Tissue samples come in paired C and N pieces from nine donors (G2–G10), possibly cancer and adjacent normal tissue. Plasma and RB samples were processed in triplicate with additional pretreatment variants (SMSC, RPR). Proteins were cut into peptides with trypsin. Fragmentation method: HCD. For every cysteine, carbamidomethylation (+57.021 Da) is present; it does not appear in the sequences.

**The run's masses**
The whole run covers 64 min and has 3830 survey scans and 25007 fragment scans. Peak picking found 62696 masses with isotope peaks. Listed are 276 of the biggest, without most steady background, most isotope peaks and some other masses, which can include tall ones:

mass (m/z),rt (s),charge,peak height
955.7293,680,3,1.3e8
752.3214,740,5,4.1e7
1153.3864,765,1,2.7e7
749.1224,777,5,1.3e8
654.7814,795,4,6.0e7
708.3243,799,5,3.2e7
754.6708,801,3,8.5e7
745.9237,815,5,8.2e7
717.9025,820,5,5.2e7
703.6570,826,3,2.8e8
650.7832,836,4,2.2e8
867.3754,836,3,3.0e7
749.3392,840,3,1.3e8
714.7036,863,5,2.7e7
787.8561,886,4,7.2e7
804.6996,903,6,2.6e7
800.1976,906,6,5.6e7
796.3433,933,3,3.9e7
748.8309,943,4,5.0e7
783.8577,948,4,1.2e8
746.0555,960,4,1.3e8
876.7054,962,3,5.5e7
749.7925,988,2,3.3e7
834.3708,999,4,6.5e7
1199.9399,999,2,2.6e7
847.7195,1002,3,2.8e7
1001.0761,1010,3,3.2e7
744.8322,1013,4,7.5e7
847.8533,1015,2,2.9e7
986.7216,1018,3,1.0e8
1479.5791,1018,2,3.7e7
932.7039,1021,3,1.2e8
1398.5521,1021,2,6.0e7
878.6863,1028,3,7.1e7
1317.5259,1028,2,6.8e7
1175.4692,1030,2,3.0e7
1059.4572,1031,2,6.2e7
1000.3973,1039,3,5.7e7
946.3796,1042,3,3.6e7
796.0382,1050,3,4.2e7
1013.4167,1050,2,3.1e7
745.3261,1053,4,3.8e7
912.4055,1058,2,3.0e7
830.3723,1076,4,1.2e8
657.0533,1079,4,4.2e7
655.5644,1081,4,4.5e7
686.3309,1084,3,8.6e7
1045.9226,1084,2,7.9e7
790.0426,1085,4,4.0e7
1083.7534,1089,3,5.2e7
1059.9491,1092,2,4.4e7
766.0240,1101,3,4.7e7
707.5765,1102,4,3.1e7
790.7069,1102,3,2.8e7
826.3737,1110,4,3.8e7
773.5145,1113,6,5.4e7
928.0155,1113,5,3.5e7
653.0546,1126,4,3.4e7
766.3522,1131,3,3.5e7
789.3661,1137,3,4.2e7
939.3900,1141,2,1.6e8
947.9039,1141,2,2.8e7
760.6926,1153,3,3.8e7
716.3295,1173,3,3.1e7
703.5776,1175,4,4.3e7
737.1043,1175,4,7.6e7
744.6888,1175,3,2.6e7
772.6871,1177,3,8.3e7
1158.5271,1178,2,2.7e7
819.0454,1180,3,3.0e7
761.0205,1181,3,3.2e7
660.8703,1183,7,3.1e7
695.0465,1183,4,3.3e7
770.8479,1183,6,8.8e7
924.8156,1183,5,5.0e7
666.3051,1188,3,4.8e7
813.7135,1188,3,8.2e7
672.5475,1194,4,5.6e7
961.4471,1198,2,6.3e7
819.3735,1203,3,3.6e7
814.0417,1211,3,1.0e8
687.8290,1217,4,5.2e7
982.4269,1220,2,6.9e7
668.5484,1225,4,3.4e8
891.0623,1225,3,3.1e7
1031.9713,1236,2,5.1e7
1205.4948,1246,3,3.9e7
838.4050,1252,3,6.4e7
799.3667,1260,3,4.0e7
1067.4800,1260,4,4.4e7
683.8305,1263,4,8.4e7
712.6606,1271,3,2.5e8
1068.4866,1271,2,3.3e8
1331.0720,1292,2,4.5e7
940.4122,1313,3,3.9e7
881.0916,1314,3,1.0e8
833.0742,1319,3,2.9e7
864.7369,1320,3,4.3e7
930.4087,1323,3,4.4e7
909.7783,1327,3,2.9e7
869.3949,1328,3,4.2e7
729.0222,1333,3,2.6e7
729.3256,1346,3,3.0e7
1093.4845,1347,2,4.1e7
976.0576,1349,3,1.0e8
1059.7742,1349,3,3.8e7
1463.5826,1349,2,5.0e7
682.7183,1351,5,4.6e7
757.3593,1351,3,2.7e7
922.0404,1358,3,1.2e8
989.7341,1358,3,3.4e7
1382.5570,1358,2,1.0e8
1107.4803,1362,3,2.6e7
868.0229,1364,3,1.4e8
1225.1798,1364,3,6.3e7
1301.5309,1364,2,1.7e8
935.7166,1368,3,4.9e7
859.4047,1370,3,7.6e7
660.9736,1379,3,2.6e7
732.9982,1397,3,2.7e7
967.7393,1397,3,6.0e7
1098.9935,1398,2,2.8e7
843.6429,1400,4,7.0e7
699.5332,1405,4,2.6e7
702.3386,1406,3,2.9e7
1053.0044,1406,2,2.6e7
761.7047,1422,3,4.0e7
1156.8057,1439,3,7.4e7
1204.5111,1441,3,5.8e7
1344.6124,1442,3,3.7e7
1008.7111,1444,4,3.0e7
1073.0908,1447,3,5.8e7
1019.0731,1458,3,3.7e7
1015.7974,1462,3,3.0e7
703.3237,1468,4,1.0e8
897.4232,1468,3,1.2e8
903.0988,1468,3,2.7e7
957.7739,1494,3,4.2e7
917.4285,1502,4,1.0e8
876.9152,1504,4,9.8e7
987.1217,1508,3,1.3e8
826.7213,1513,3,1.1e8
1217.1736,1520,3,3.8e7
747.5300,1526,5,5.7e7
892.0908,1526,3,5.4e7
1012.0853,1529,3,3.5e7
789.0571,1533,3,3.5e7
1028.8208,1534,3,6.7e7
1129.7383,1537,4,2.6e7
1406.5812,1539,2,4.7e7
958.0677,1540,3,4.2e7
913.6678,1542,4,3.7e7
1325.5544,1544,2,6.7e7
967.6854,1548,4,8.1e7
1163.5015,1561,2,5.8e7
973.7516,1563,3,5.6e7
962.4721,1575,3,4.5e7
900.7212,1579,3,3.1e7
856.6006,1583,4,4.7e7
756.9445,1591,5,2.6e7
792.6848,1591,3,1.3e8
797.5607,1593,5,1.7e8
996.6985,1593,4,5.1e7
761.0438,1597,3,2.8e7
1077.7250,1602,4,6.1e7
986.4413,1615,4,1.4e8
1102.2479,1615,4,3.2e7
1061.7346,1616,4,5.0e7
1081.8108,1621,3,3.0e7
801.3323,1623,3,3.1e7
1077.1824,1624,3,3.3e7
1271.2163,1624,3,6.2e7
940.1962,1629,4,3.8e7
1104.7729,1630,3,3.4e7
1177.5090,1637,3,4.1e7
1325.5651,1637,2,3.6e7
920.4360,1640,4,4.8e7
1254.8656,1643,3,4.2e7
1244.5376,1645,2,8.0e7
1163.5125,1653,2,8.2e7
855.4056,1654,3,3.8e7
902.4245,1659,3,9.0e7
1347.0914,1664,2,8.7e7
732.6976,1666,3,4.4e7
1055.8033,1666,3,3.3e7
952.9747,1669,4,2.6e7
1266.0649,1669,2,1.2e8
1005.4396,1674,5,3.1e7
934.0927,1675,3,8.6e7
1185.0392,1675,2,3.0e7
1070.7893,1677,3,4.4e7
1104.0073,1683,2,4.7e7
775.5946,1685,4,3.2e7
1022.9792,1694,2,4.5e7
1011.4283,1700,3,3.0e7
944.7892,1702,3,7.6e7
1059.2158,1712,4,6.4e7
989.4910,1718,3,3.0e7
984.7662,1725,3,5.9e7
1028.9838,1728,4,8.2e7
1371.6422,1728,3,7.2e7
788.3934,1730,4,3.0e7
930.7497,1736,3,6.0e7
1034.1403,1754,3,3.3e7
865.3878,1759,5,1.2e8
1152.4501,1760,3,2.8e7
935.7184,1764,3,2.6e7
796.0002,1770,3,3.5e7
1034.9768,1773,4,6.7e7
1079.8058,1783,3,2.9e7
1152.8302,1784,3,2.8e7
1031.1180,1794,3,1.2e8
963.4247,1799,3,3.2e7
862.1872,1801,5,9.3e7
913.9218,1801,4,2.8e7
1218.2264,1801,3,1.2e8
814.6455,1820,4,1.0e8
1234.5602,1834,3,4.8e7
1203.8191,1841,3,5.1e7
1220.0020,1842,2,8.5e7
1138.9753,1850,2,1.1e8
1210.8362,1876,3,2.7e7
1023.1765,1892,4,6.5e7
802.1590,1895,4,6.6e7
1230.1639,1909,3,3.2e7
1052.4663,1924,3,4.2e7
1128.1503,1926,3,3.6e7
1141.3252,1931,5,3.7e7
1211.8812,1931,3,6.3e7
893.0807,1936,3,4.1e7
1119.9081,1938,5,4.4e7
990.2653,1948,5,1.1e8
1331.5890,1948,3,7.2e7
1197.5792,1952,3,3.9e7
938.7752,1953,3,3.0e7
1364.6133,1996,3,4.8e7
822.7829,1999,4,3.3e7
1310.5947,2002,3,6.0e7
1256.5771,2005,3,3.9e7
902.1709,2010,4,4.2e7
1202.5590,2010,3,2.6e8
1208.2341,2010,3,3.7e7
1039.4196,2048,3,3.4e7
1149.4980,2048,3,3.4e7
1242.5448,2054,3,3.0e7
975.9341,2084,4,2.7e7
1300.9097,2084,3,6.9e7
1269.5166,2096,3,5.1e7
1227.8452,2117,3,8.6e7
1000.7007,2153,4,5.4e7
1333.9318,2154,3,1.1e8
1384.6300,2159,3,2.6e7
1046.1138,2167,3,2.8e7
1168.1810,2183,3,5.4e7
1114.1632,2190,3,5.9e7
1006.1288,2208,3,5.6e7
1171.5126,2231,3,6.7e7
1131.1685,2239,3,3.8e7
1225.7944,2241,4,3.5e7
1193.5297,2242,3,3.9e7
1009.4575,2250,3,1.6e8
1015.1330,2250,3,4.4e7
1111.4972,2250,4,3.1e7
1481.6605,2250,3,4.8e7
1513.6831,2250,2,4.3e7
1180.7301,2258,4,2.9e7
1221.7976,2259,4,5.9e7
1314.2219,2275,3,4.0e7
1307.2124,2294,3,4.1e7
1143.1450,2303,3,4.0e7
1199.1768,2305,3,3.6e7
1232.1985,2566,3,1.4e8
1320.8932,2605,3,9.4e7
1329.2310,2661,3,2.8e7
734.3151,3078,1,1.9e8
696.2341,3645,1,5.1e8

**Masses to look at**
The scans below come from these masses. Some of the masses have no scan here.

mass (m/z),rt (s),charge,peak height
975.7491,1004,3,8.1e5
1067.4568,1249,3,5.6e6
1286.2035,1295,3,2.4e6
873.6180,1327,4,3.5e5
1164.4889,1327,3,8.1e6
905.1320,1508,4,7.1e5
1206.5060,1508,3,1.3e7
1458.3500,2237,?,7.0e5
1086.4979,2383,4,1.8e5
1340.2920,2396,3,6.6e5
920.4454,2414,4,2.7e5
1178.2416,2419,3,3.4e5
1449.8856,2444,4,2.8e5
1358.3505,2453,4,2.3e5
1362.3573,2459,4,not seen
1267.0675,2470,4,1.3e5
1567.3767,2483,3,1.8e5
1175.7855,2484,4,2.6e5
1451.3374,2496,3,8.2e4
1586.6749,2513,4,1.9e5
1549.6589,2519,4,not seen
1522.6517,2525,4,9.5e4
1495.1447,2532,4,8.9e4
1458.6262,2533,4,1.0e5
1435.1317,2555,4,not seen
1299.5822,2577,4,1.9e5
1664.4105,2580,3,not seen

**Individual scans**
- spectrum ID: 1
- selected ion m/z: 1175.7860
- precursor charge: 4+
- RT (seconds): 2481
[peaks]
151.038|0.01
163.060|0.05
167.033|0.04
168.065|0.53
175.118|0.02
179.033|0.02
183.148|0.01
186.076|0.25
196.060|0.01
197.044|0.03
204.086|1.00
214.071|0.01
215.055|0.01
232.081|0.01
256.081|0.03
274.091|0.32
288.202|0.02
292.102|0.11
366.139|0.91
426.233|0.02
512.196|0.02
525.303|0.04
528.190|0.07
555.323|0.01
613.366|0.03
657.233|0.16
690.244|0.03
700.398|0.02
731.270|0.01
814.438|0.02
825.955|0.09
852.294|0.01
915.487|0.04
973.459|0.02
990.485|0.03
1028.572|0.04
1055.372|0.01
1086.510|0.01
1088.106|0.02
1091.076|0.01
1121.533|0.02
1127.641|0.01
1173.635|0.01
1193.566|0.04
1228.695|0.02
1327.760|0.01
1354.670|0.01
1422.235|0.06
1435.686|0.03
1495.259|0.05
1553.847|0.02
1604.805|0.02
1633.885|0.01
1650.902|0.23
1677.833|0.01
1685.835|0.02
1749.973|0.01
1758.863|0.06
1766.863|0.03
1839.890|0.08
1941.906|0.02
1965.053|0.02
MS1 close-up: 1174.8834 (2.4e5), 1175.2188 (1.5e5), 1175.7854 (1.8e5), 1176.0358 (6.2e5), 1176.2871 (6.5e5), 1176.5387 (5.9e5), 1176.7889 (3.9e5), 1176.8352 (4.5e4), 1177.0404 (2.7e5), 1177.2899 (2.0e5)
Rank 1: SN(HexNAc4Hex5Fuc1NeuAc1)YTPITNVPPEVTVLTNSPVELR 90%
Explained peaks:
y1 +R: 175.118
y2 +L: 288.202
y5 +PVE: 613.366
y6 +S: 700.398
y7 +N: 814.438
y8 +T: 915.487
y9 +L: 1028.572
y10 +V: 1127.641
y11 +T: 1228.695
y12 +V: 1327.760
y14 +PE: 1553.847
y15 +P: 1650.902
y15++: 825.955
y16 +V: 1749.973
y18 +TN: 1965.053
y20++ +PI: 1088.106
b9: 990.485
y10-H2O++: 555.323
y15-NH3: 1633.885
b9-NH3: 973.459
HexNAc-2H2O: 168.065
HexNAc-H2O: 186.076
HexNAc: 204.086
NeuAc-H2O: 274.091
NeuAc: 292.102
HexHexNAc: 366.139
HexHexNAcFuc: 512.196
Hex2HexNAc: 528.190
HexHexNAcNeuAc: 657.233
Y1++: 1422.235
Y1+Fuc++: 1495.259
Y3++: 1604.805
Y4++: 1685.835
Y5++: 1766.863
int. PITN: 426.233
int. PITNV: 525.303

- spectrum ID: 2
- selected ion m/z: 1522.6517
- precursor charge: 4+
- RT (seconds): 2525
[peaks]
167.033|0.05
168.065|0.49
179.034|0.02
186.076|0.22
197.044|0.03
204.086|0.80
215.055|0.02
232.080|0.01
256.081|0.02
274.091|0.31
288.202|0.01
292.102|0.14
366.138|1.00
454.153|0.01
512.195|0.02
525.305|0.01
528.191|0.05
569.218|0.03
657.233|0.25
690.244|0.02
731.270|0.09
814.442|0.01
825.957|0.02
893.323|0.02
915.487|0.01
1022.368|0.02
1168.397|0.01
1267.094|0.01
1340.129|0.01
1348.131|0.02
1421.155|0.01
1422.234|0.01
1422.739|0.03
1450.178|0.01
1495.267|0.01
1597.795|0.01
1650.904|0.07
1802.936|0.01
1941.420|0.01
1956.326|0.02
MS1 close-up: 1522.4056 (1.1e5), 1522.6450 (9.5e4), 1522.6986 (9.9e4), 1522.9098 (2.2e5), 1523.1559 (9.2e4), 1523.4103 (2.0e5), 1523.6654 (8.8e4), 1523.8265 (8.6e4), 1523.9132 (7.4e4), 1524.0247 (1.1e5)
Rank 1: none found

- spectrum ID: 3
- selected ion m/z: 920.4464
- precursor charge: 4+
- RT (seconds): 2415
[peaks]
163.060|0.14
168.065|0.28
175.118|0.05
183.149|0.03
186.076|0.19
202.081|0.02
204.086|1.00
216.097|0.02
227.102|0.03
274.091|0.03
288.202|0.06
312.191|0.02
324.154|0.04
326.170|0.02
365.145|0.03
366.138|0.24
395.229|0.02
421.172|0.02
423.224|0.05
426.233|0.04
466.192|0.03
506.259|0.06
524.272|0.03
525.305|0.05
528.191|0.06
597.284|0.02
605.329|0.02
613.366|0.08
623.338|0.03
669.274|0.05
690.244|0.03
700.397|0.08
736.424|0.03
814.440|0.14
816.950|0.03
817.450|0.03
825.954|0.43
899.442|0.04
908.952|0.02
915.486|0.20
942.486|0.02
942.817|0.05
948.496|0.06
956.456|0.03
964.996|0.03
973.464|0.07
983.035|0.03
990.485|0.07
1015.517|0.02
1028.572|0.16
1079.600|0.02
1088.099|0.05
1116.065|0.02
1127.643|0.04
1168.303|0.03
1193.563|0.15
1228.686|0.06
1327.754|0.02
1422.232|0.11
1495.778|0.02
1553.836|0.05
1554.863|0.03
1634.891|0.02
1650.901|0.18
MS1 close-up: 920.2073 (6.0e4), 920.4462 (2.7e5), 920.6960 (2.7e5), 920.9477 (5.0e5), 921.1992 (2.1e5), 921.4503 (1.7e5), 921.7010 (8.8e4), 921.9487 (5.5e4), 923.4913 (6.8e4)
Rank 1: no reliable match

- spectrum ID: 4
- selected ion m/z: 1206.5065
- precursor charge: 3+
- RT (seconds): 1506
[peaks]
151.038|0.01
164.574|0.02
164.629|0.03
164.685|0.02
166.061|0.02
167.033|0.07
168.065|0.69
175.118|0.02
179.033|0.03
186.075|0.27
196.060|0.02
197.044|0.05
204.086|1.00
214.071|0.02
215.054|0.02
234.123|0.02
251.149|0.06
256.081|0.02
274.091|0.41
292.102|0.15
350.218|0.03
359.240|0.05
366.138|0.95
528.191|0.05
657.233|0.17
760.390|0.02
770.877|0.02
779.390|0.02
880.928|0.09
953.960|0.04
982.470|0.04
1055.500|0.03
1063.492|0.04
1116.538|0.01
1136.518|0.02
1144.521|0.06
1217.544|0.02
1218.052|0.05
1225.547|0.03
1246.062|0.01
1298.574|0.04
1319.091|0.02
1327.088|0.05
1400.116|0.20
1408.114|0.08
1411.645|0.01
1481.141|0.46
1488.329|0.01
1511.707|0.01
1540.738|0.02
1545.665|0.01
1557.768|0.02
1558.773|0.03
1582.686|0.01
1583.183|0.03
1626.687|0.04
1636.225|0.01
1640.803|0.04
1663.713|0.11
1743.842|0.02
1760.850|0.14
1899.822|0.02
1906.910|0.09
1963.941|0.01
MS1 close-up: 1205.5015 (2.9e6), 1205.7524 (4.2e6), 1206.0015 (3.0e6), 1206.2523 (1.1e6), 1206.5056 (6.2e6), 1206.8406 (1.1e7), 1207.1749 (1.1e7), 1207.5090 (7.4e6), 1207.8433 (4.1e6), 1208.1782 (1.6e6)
Rank 1: LHVGNYN(HexNAc4Hex5Fuc1NeuAc1)GTAGDALR 90%
Explained peaks:
y1 +R: 175.118
y3 +AL: 359.240
y8: 760.390
b2 +LH: 251.149
b3 +V: 350.218
HexNAc-2H2O: 168.065
HexNAc-H2O: 186.075
HexNAc: 204.086
NeuAc-H2O: 274.091
NeuAc: 292.102
HexHexNAc: 366.138
Hex2HexNAc: 528.191
HexHexNAcNeuAc: 657.233
Y0++: 779.390
Y1++: 880.928
Y1+Fuc++: 953.960
Y2++: 982.470
Y2+Fuc++: 1055.500
Y3++: 1063.492
Y4++: 1144.521
Y5++: 1225.547
Y0: 1557.768
Y1: 1760.850
Y1+Fuc: 1906.910
Y2: 1963.941
Y0 iso1: 1558.773

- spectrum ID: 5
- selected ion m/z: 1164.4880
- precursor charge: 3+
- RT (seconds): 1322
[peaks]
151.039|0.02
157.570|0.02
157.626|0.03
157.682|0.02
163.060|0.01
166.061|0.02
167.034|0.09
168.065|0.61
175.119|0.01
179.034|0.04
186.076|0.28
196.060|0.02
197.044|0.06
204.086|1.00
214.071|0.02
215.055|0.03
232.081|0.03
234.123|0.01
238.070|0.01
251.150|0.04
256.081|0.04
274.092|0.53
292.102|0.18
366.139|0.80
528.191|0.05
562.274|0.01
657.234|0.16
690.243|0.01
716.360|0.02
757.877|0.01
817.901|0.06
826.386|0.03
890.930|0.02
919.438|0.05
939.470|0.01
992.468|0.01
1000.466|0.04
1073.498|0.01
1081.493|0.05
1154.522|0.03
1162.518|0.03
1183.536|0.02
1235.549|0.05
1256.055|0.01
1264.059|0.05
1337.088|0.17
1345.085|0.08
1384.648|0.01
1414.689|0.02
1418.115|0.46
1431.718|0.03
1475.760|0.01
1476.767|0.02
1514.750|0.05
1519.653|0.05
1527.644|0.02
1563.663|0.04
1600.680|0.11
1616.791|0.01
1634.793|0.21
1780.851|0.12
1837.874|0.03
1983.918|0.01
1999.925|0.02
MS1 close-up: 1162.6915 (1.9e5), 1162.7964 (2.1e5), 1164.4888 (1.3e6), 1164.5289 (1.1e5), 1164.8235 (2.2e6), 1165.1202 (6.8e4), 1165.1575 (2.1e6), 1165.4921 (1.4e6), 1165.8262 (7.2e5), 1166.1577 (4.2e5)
Rank 1: IHQN(HexNAc4Hex5Fuc1NeuAc1)ITYQVCR 90%
Explained peaks:
y1 +R: 175.119
y4 +QVC: 562.274
y6 +TY: 826.386
y7 +I: 939.470
b2 +IH: 251.150
HexNAc-2H2O: 168.065
HexNAc-H2O: 186.076
HexNAc: 204.086
NeuAc-H2O: 274.092
NeuAc: 292.102
HexHexNAc: 366.139
Hex2HexNAc: 528.191
HexHexNAcNeuAc: 657.234
Y0++: 716.360
Y1++: 817.901
Y1+Fuc++: 890.930
Y2++: 919.438
Y2+Fuc++: 992.468
Y3++: 1000.466
Y4++: 1081.493
Y5++: 1162.518
Y0: 1431.718
Y1: 1634.793
Y1+Fuc: 1780.851
Y2: 1837.874
Y2+Fuc: 1983.918
Y3: 1999.925

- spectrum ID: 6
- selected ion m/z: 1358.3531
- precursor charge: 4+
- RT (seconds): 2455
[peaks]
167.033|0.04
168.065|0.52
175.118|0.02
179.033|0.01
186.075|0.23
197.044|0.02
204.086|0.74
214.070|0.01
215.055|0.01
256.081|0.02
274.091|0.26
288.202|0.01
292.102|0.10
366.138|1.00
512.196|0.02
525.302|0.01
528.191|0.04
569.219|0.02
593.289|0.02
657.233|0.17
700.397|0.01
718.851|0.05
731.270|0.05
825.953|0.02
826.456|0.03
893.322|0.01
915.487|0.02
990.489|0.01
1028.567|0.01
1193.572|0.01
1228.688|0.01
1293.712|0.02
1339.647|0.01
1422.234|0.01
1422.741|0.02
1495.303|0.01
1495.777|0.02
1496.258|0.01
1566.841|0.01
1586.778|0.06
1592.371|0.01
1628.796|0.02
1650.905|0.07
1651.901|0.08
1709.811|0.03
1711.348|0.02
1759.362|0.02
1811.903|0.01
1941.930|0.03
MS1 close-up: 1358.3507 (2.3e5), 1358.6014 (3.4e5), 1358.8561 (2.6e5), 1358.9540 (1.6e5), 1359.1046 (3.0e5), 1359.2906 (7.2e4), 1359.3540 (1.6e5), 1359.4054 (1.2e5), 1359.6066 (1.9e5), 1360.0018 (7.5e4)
Rank 1: no peptide assigned

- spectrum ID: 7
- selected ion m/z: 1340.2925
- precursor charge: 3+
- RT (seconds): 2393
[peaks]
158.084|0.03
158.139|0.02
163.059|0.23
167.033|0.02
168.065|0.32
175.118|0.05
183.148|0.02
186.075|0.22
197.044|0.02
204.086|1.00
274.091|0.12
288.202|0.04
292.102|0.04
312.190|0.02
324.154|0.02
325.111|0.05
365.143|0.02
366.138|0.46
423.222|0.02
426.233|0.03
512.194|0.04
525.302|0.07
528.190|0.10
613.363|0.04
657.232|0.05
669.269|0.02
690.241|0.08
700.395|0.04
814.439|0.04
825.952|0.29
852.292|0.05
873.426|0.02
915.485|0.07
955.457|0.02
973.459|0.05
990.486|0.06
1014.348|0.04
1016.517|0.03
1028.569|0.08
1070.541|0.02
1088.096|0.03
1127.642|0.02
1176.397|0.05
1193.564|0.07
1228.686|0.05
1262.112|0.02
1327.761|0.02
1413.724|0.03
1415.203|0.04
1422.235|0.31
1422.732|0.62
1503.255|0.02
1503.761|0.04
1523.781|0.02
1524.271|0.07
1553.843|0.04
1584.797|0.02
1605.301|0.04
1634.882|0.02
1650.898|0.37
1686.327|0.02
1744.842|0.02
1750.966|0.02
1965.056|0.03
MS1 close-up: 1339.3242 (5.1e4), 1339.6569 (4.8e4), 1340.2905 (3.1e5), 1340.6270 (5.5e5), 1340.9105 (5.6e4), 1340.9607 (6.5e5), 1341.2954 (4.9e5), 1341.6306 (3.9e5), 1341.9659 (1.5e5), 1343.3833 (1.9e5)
Rank 1: SNYTPITNVPPEVTVLTNSPVELR plus an N-glycan near 1378 Da; its composition is open 90%
Explained peaks:
y1 +R: 175.118
y2 +L: 288.202
y5 +PVE: 613.363
y6 +S: 700.395
y7 +N: 814.439
y8 +T: 915.485
y9 +L: 1028.569
y10 +V: 1127.642
y11 +T: 1228.686
y12 +V: 1327.761
y14 +PE: 1553.843
y15 +P: 1650.898
y15++: 825.952
y18 +TNV: 1965.056
y20++ +PI: 1088.096
b3 +SNY: 365.143
b9: 990.486
b9-NH3: 973.459
HexNAc-2H2O: 168.065
HexNAc-H2O: 186.075
HexNAc: 204.086
HexHexNAc: 366.138
Hex2HexNAc: 528.190
Y1++: 1422.235
Y2++: 1523.781
int. TPI: 312.190
int. PPE: 324.154
int. VPPE: 423.222
int. PITN: 426.233
int. PITNV: 525.302
Y1++ iso1: 1422.732

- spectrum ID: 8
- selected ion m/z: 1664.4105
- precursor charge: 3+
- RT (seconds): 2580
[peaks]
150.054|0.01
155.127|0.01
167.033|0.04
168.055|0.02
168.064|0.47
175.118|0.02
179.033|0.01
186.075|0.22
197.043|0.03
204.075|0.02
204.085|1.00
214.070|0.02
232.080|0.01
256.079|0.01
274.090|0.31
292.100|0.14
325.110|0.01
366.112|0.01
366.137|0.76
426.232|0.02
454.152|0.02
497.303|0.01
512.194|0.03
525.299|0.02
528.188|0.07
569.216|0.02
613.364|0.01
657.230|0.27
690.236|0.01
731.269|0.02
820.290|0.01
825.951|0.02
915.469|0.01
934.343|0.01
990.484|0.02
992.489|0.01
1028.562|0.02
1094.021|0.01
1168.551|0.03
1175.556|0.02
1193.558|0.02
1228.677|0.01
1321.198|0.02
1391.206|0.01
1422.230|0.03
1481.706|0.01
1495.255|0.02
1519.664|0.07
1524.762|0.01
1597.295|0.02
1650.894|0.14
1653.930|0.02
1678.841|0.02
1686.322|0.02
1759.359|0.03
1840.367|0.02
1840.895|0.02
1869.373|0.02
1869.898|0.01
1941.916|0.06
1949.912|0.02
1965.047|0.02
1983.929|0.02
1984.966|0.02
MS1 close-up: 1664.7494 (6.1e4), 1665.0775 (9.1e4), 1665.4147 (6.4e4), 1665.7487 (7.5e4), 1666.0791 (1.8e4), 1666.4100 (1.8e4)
Rank 1: SN(HexNAc4Hex5Fuc1NeuAc2)YTPITNVPPEVTVLTNSPVELR 90%
Explained peaks:
y1 +R: 175.118
y5: 613.364
y9: 1028.562
y11 +TV: 1228.677
y15: 1650.894
y15++: 825.951
y18 +TNV: 1965.047
b9: 990.484
HexNAc-2H2O: 168.064
HexNAc-H2O: 186.075
HexNAc: 204.085
NeuAc-H2O: 274.090
NeuAc: 292.100
HexHexNAc: 366.137
HexHexNAcFuc: 512.194
Hex2HexNAc: 528.188
HexHexNAcNeuAc: 657.230
Y1++: 1422.230
Y1+Fuc++: 1495.255
int. PITN: 426.232
int. PITNV: 525.299

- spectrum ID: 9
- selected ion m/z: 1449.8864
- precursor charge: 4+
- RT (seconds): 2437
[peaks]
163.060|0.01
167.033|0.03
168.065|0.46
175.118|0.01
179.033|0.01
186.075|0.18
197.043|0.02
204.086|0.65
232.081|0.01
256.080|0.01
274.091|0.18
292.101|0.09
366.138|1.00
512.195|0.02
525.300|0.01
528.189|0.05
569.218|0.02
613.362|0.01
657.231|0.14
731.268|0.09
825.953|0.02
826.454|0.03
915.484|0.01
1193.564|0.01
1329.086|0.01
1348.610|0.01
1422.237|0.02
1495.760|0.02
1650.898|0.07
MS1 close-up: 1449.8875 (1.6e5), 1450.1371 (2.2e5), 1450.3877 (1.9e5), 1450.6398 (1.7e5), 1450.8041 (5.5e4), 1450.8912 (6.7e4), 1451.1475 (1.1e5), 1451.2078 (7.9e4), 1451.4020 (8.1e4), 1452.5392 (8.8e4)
Rank 1: no confident match

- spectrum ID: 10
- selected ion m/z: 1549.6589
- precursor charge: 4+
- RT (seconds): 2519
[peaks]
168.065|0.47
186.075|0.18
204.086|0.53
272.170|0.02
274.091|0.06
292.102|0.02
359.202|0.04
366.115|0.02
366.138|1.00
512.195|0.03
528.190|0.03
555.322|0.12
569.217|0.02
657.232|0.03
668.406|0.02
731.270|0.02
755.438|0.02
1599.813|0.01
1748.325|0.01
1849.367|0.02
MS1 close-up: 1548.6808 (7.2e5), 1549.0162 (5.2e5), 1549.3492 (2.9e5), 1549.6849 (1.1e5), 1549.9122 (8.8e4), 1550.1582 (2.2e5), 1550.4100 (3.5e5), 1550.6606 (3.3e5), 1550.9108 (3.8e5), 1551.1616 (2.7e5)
Rank 1: none found

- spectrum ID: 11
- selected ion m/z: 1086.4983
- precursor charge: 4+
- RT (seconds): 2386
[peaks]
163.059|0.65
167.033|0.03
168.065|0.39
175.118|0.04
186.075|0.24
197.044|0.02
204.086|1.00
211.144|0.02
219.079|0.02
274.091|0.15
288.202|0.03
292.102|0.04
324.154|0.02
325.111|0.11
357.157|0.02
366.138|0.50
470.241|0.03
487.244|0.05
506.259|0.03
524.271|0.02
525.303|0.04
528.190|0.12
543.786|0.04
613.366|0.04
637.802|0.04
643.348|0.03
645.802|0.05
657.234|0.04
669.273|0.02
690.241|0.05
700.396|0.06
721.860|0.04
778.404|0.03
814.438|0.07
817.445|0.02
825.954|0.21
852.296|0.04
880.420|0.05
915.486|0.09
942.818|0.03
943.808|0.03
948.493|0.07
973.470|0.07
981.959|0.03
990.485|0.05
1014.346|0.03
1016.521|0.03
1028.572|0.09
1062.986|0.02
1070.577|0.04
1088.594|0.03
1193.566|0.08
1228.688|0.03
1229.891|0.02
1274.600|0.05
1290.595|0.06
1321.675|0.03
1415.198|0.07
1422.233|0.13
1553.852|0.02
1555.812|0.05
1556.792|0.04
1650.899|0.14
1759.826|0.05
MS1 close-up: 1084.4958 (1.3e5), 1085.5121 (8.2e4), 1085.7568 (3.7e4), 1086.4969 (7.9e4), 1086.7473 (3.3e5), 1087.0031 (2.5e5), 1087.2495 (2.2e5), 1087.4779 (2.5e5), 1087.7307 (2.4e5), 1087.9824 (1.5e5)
Rank 1: not identified

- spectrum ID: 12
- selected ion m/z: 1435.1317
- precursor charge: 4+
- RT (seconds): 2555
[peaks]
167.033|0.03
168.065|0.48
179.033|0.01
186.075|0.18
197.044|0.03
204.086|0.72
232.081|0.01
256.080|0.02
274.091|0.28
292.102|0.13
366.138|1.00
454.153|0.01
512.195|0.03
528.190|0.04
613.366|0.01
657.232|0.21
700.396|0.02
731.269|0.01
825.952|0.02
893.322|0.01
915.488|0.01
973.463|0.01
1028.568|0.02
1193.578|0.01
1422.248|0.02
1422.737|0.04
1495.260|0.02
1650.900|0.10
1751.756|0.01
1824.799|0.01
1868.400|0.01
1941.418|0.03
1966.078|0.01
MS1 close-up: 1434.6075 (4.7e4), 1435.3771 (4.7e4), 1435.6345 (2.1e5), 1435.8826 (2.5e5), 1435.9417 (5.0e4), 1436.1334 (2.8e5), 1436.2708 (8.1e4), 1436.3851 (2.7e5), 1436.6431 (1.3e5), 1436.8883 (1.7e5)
Rank 1: unassigned

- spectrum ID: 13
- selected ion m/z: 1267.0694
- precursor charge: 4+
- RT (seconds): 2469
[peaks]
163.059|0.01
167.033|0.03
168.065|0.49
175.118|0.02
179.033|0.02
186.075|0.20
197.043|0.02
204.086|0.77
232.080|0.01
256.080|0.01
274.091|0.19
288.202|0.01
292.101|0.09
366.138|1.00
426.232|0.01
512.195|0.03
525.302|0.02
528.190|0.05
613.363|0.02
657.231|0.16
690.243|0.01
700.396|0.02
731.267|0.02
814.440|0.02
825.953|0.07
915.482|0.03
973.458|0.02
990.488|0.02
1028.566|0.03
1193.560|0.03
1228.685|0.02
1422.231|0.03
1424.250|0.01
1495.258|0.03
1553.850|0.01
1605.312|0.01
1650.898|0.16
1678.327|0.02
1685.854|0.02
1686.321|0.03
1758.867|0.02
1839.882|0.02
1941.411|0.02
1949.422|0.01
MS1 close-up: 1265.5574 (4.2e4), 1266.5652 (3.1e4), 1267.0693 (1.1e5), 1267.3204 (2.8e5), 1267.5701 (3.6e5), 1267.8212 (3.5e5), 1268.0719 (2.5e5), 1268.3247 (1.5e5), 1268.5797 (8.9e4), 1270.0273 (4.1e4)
Rank 1: SN(HexNAc5Hex6Fuc1NeuAc1)YTPITNVPPEVTVLTNSPVELR 90%
Explained peaks:
y1 +R: 175.118
y2 +L: 288.202
y5 +PVE: 613.363
y6 +S: 700.396
y7 +N: 814.440
y8 +T: 915.482
y9 +L: 1028.566
y11 +TV: 1228.685
y14 +PEV: 1553.850
y15 +P: 1650.898
y15++: 825.953
b9: 990.488
b9-NH3: 973.458
HexNAc-2H2O: 168.065
HexNAc-H2O: 186.075
HexNAc: 204.086
NeuAc-H2O: 274.091
NeuAc: 292.101
HexHexNAc: 366.138
HexHexNAcFuc: 512.195
Hex2HexNAc: 528.190
HexHexNAcNeuAc: 657.231
Y1++: 1422.231
Y1+Fuc++: 1495.258
int. PITN: 426.232
int. PITNV: 525.302

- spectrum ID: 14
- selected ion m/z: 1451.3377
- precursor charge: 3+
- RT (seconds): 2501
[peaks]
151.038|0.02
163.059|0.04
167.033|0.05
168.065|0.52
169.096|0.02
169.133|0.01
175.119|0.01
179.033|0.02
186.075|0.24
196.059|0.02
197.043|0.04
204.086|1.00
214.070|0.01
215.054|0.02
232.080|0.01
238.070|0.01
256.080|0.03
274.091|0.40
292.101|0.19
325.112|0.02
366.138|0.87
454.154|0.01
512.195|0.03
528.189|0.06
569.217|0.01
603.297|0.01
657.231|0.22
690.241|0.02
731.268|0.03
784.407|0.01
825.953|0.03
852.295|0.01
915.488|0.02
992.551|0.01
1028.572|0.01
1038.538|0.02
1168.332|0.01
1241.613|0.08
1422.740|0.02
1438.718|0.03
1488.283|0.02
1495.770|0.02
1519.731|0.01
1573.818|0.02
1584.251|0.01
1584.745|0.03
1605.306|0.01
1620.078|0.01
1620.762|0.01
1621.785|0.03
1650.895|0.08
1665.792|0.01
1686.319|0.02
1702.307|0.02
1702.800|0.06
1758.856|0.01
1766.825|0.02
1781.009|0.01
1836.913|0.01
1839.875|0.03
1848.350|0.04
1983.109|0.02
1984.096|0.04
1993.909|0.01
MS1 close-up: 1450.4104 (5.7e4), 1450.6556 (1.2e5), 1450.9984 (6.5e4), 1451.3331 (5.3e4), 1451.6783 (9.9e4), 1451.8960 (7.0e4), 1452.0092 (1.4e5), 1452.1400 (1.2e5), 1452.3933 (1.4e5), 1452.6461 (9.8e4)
Rank 1: unknown

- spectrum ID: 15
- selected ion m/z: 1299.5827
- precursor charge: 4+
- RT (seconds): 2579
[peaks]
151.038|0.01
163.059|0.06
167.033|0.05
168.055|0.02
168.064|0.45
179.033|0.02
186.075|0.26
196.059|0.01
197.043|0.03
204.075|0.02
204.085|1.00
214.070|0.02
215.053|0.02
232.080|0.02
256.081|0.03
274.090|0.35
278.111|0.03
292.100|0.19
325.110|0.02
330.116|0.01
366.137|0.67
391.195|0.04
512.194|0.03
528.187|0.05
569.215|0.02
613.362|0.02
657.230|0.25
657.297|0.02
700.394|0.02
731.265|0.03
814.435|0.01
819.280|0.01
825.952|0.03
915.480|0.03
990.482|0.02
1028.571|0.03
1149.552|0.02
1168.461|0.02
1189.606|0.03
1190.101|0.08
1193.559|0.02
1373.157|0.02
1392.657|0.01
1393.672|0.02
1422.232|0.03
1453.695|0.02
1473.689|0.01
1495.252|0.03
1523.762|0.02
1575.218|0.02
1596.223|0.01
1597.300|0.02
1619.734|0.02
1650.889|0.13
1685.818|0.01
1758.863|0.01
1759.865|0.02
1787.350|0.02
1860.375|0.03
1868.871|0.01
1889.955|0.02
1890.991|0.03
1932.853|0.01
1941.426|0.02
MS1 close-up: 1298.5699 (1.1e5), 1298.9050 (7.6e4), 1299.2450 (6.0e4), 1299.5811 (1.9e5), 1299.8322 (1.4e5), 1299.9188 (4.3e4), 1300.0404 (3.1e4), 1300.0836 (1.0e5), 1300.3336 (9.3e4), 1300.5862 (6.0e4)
Rank 1: SN(HexNAc5Hex5Fuc1NeuAc2)YTPITNVPPEVTVLTNSPVELR selected as M+1 90%
Explained peaks:
y5: 613.362
y6 +S: 700.394
y7 +N: 814.435
y8 +T: 915.480
y9 +L: 1028.571
y15: 1650.889
y15++: 825.952
b9: 990.482
HexNAc-2H2O: 168.064
HexNAc-H2O: 186.075
HexNAc: 204.085
NeuAc-H2O: 274.090
NeuAc: 292.100
HexHexNAc: 366.137
HexHexNAcFuc: 512.194
Hex2HexNAc: 528.187
HexHexNAcNeuAc: 657.230
Y1++: 1422.232
Y1+Fuc++: 1495.252
Y2++: 1523.762
Y4++: 1685.818
int. NY: 278.111

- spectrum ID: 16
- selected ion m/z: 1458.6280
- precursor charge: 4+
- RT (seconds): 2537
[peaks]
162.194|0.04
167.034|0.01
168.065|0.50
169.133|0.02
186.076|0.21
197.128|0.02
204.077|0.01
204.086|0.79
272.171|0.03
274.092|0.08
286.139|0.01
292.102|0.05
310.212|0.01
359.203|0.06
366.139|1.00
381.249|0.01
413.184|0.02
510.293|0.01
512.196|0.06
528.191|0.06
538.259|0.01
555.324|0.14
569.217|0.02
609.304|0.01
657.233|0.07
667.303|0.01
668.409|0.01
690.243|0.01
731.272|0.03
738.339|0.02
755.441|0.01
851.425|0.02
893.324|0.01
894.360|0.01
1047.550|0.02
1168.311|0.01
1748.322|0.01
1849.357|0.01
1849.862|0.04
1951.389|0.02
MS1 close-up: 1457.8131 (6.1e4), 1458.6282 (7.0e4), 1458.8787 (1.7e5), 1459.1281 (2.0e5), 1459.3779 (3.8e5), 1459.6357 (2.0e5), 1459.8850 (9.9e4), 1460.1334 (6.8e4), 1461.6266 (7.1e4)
Rank 1: unknown

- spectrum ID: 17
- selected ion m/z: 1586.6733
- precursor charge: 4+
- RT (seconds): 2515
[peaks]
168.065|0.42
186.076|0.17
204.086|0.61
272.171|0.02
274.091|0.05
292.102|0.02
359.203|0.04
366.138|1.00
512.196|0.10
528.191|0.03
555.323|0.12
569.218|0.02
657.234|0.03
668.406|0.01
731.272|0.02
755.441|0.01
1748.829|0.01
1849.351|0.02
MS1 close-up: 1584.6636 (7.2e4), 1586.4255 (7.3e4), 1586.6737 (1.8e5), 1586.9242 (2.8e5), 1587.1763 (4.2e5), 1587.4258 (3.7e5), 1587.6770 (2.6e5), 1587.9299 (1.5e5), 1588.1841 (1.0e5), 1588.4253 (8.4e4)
Rank 1: unassigned

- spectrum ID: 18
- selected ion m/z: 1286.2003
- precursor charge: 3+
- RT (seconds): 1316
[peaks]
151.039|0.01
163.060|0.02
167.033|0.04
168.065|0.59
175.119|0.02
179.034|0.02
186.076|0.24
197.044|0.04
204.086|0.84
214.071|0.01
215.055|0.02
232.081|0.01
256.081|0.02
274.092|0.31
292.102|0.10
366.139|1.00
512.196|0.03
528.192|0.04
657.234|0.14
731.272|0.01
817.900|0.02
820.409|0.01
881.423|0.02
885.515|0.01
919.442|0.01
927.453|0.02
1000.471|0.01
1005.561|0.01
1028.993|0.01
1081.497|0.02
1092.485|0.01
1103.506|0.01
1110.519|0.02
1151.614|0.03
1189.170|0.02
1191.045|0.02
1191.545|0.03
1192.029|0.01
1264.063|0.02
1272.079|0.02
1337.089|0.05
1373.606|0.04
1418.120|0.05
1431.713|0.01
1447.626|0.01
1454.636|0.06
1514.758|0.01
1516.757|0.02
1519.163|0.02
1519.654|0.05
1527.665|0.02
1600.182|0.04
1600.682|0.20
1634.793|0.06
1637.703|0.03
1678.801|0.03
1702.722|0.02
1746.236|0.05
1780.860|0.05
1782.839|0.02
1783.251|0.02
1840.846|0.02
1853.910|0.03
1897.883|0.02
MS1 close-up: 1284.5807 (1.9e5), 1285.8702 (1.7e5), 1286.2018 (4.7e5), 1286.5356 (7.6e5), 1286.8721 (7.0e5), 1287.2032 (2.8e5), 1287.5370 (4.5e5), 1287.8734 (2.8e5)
Rank 1: no confident match

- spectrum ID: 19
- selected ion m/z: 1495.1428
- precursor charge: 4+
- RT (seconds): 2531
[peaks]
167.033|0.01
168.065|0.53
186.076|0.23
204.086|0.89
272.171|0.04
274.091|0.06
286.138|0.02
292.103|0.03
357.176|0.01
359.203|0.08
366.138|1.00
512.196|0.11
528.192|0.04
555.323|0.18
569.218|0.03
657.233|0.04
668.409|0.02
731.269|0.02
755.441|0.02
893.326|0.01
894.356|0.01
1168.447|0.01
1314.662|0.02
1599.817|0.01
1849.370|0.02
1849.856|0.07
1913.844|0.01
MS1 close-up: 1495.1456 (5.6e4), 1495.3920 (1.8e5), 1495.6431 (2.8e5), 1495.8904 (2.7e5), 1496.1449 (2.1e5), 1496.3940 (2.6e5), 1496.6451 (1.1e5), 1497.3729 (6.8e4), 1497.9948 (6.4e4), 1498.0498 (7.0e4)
Rank 1: unidentified

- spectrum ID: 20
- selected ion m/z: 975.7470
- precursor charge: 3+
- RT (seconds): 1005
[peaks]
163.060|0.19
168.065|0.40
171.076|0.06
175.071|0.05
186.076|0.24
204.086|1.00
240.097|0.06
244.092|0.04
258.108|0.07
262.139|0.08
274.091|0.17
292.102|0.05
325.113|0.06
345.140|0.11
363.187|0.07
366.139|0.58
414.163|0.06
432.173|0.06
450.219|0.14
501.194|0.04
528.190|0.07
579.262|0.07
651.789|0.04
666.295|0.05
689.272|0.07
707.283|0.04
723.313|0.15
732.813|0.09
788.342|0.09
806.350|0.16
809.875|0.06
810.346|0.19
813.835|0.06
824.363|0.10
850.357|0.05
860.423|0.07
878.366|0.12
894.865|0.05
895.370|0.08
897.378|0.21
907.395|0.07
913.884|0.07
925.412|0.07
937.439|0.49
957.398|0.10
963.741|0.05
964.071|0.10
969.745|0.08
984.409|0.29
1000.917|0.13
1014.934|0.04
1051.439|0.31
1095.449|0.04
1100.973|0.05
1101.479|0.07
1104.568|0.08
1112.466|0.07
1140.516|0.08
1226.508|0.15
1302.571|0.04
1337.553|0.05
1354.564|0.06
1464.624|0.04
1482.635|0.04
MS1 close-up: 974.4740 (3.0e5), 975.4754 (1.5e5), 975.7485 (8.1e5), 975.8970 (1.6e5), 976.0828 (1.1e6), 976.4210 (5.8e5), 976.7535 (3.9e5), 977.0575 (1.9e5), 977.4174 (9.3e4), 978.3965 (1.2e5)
Rank 1: SSSTSSSTVTSSAGSEQQNQSSSGSESTDK 99%
Explained peaks:
y2 +DK: 262.139
y3 +T: 363.187
y4 +S: 450.219
y5 +E: 579.262
y6 +S: 666.295
y7 +G: 723.313
y8 +S: 810.346
y9 +S: 897.378
y10 +S: 984.409
y11 +Q: 1112.466
y12 +N: 1226.508
y13 +Q: 1354.564
y14 +Q: 1482.635
y17++ +GSE: 878.366
y18++ +A: 913.884
y19++ +S: 957.398
y20++ +S: 1000.917
y21++ +T: 1051.439
y22++ +V: 1100.973
b2 +SS: 175.071
b9: 824.363
b10 +T: 925.412
y11-NH3: 1095.449
y13-NH3: 1337.553
y14-H2O: 1464.624
y14-H2O++: 732.813
b3-H2O: 244.092
b4-H2O: 345.140
b5-H2O: 432.173
b8-H2O: 707.283
b10-H2O: 907.395
precursor-H2O+++: 969.745
int. EQ-H2O: 240.097
int. EQ: 258.108
y22++ iso1: 1101.479

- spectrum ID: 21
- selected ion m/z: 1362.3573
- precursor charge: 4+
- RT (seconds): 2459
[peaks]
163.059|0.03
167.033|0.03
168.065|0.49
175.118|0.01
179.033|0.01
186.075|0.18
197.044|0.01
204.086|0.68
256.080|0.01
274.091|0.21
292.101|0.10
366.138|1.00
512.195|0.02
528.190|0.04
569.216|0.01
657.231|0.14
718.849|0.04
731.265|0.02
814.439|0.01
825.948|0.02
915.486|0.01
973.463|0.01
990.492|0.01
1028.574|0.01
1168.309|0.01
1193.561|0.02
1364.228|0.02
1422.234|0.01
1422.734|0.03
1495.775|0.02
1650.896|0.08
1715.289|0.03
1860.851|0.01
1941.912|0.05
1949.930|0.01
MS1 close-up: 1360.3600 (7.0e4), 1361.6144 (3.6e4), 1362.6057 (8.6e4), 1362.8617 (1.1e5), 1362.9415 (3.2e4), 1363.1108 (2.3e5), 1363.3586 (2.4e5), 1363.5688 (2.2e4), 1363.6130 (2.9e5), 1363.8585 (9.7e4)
Rank 1: unknown

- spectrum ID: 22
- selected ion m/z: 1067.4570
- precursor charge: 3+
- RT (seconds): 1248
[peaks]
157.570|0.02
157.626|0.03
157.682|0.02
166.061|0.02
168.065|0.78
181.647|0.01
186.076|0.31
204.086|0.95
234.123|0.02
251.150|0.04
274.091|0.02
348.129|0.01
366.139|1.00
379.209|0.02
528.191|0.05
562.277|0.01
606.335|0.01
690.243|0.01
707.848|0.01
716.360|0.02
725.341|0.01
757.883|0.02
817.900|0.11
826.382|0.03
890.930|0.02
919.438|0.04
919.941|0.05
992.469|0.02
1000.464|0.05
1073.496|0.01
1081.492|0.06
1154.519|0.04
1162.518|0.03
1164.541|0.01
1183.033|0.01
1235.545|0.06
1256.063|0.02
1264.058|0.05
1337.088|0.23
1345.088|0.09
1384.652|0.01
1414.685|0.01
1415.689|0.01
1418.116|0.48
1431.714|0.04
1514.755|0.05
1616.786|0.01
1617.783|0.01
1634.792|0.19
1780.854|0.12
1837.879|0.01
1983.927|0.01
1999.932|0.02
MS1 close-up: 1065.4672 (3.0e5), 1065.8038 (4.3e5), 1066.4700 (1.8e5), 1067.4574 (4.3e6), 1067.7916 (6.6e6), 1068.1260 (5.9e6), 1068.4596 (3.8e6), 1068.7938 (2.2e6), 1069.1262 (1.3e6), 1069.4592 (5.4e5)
Rank 1: IHQN(HexNAc4Hex5Fuc1)ITYQVCR 90%
Explained peaks:
y4: 562.277
y5 +Y: 725.341
y6 +T: 826.382
b2 +IH: 251.150
b3 +Q: 379.209
b5 +NI: 606.335
y9-NH3: 1164.541
HexNAc-2H2O: 168.065
HexNAc-H2O: 186.076
HexNAc: 204.086
HexHexNAc: 366.139
Hex2HexNAc: 528.191
Y0++: 716.360
Y1++: 817.900
Y1+Fuc++: 890.930
Y2++: 919.438
Y2+Fuc++: 992.469
Y3++: 1000.464
Y4++: 1081.492
Y5++: 1162.518
Y0: 1431.714
Y1: 1634.792
Y1+Fuc: 1780.854
Y2: 1837.879
Y2+Fuc: 1983.927
Y3: 1999.932
Y2++ iso1: 919.941

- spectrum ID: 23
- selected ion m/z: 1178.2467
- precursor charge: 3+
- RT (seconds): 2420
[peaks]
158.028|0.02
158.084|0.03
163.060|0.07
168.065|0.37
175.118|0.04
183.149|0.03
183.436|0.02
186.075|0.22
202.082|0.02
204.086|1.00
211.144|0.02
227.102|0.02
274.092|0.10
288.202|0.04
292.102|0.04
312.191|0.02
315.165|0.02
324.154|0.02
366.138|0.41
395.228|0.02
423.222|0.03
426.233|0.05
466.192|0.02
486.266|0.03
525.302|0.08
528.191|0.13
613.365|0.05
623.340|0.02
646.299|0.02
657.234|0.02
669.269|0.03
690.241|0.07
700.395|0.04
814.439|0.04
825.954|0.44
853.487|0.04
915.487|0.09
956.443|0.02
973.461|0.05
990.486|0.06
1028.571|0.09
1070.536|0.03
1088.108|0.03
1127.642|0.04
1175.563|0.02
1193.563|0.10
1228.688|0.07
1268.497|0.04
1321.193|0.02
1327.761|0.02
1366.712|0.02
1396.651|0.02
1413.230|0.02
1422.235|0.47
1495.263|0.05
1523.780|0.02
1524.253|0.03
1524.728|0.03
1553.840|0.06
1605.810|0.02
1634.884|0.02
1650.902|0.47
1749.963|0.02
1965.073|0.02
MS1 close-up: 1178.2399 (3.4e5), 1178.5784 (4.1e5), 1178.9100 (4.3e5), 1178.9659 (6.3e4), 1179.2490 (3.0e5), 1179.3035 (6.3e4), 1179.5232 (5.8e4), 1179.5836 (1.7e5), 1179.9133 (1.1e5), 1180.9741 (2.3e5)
Rank 1: SNYTPITNVPPEVTVLTNSPVELR plus an N-glycan near 892 Da; its composition is open 90%
Explained peaks:
y1 +R: 175.118
y2 +L: 288.202
y5 +PVE: 613.365
y6 +S: 700.395
y7 +N: 814.439
y8 +T: 915.487
y9 +L: 1028.571
y10 +V: 1127.642
y11 +T: 1228.688
y12 +V: 1327.761
y14 +PE: 1553.840
y15 +P: 1650.902
y15++: 825.954
y16 +V: 1749.963
y18 +TN: 1965.073
y20++ +PI: 1088.108
b2 +SN: 202.082
b4 +YT: 466.192
b9: 990.486
b9-NH3: 973.461
HexNAc-2H2O: 168.065
HexNAc-H2O: 186.075
HexNAc: 204.086
HexHexNAc: 366.138
Hex2HexNAc: 528.191
Y1++: 1422.235
Y2++: 1523.780
int. PI-CO: 183.149
int. PI: 211.144
int. PE: 227.102
int. TPI: 312.191
int. TNV: 315.165
int. PPE: 324.154
int. VPPE: 423.222
int. PITN: 426.233
int. PITNV: 525.302
int. PPEVTV: 623.340

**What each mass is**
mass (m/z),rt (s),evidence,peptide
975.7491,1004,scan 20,SSSTSSSTVTSSAGSEQQNQSSSGSESTDK
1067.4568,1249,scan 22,IHQN(HexNAc4Hex5Fuc1)ITYQVCR
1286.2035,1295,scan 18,not assigned
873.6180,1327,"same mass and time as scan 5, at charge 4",IHQN(HexNAc4Hex5Fuc1NeuAc1)ITYQVCR
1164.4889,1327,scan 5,IHQN(HexNAc4Hex5Fuc1NeuAc1)ITYQVCR
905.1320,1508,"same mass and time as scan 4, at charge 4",LHVGNYN(HexNAc4Hex5Fuc1NeuAc1)GTAGDALR
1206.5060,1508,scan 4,LHVGNYN(HexNAc4Hex5Fuc1NeuAc1)GTAGDALR
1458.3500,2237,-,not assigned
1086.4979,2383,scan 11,not assigned
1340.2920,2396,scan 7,"SNYTPITNVPPEVTVLTNSPVELR with an N-glycan of about 1378 Da, composition not settled"
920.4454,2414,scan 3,not assigned
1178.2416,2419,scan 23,"SNYTPITNVPPEVTVLTNSPVELR, glycosylated (about 892 Da of glycan, composition uncertain)"
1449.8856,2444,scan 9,not assigned
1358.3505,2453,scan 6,not assigned
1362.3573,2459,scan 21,not assigned
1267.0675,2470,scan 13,SN(HexNAc5Hex6Fuc1NeuAc1)YTPITNVPPEVTVLTNSPVELR
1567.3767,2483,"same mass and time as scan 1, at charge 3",SN(HexNAc4Hex5Fuc1NeuAc1)YTPITNVPPEVTVLTNSPVELR
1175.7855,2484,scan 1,SN(HexNAc4Hex5Fuc1NeuAc1)YTPITNVPPEVTVLTNSPVELR
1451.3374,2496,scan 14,not assigned
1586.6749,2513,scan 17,not assigned
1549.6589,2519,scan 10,not assigned
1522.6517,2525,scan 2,not assigned
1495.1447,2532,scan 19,not assigned
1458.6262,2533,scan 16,not assigned
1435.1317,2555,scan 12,not assigned
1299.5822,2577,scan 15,SN(HexNAc5Hex5Fuc1NeuAc2)YTPITNVPPEVTVLTNSPVELR selected as M+1
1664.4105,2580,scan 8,SN(HexNAc4Hex5Fuc1NeuAc2)YTPITNVPPEVTVLTNSPVELR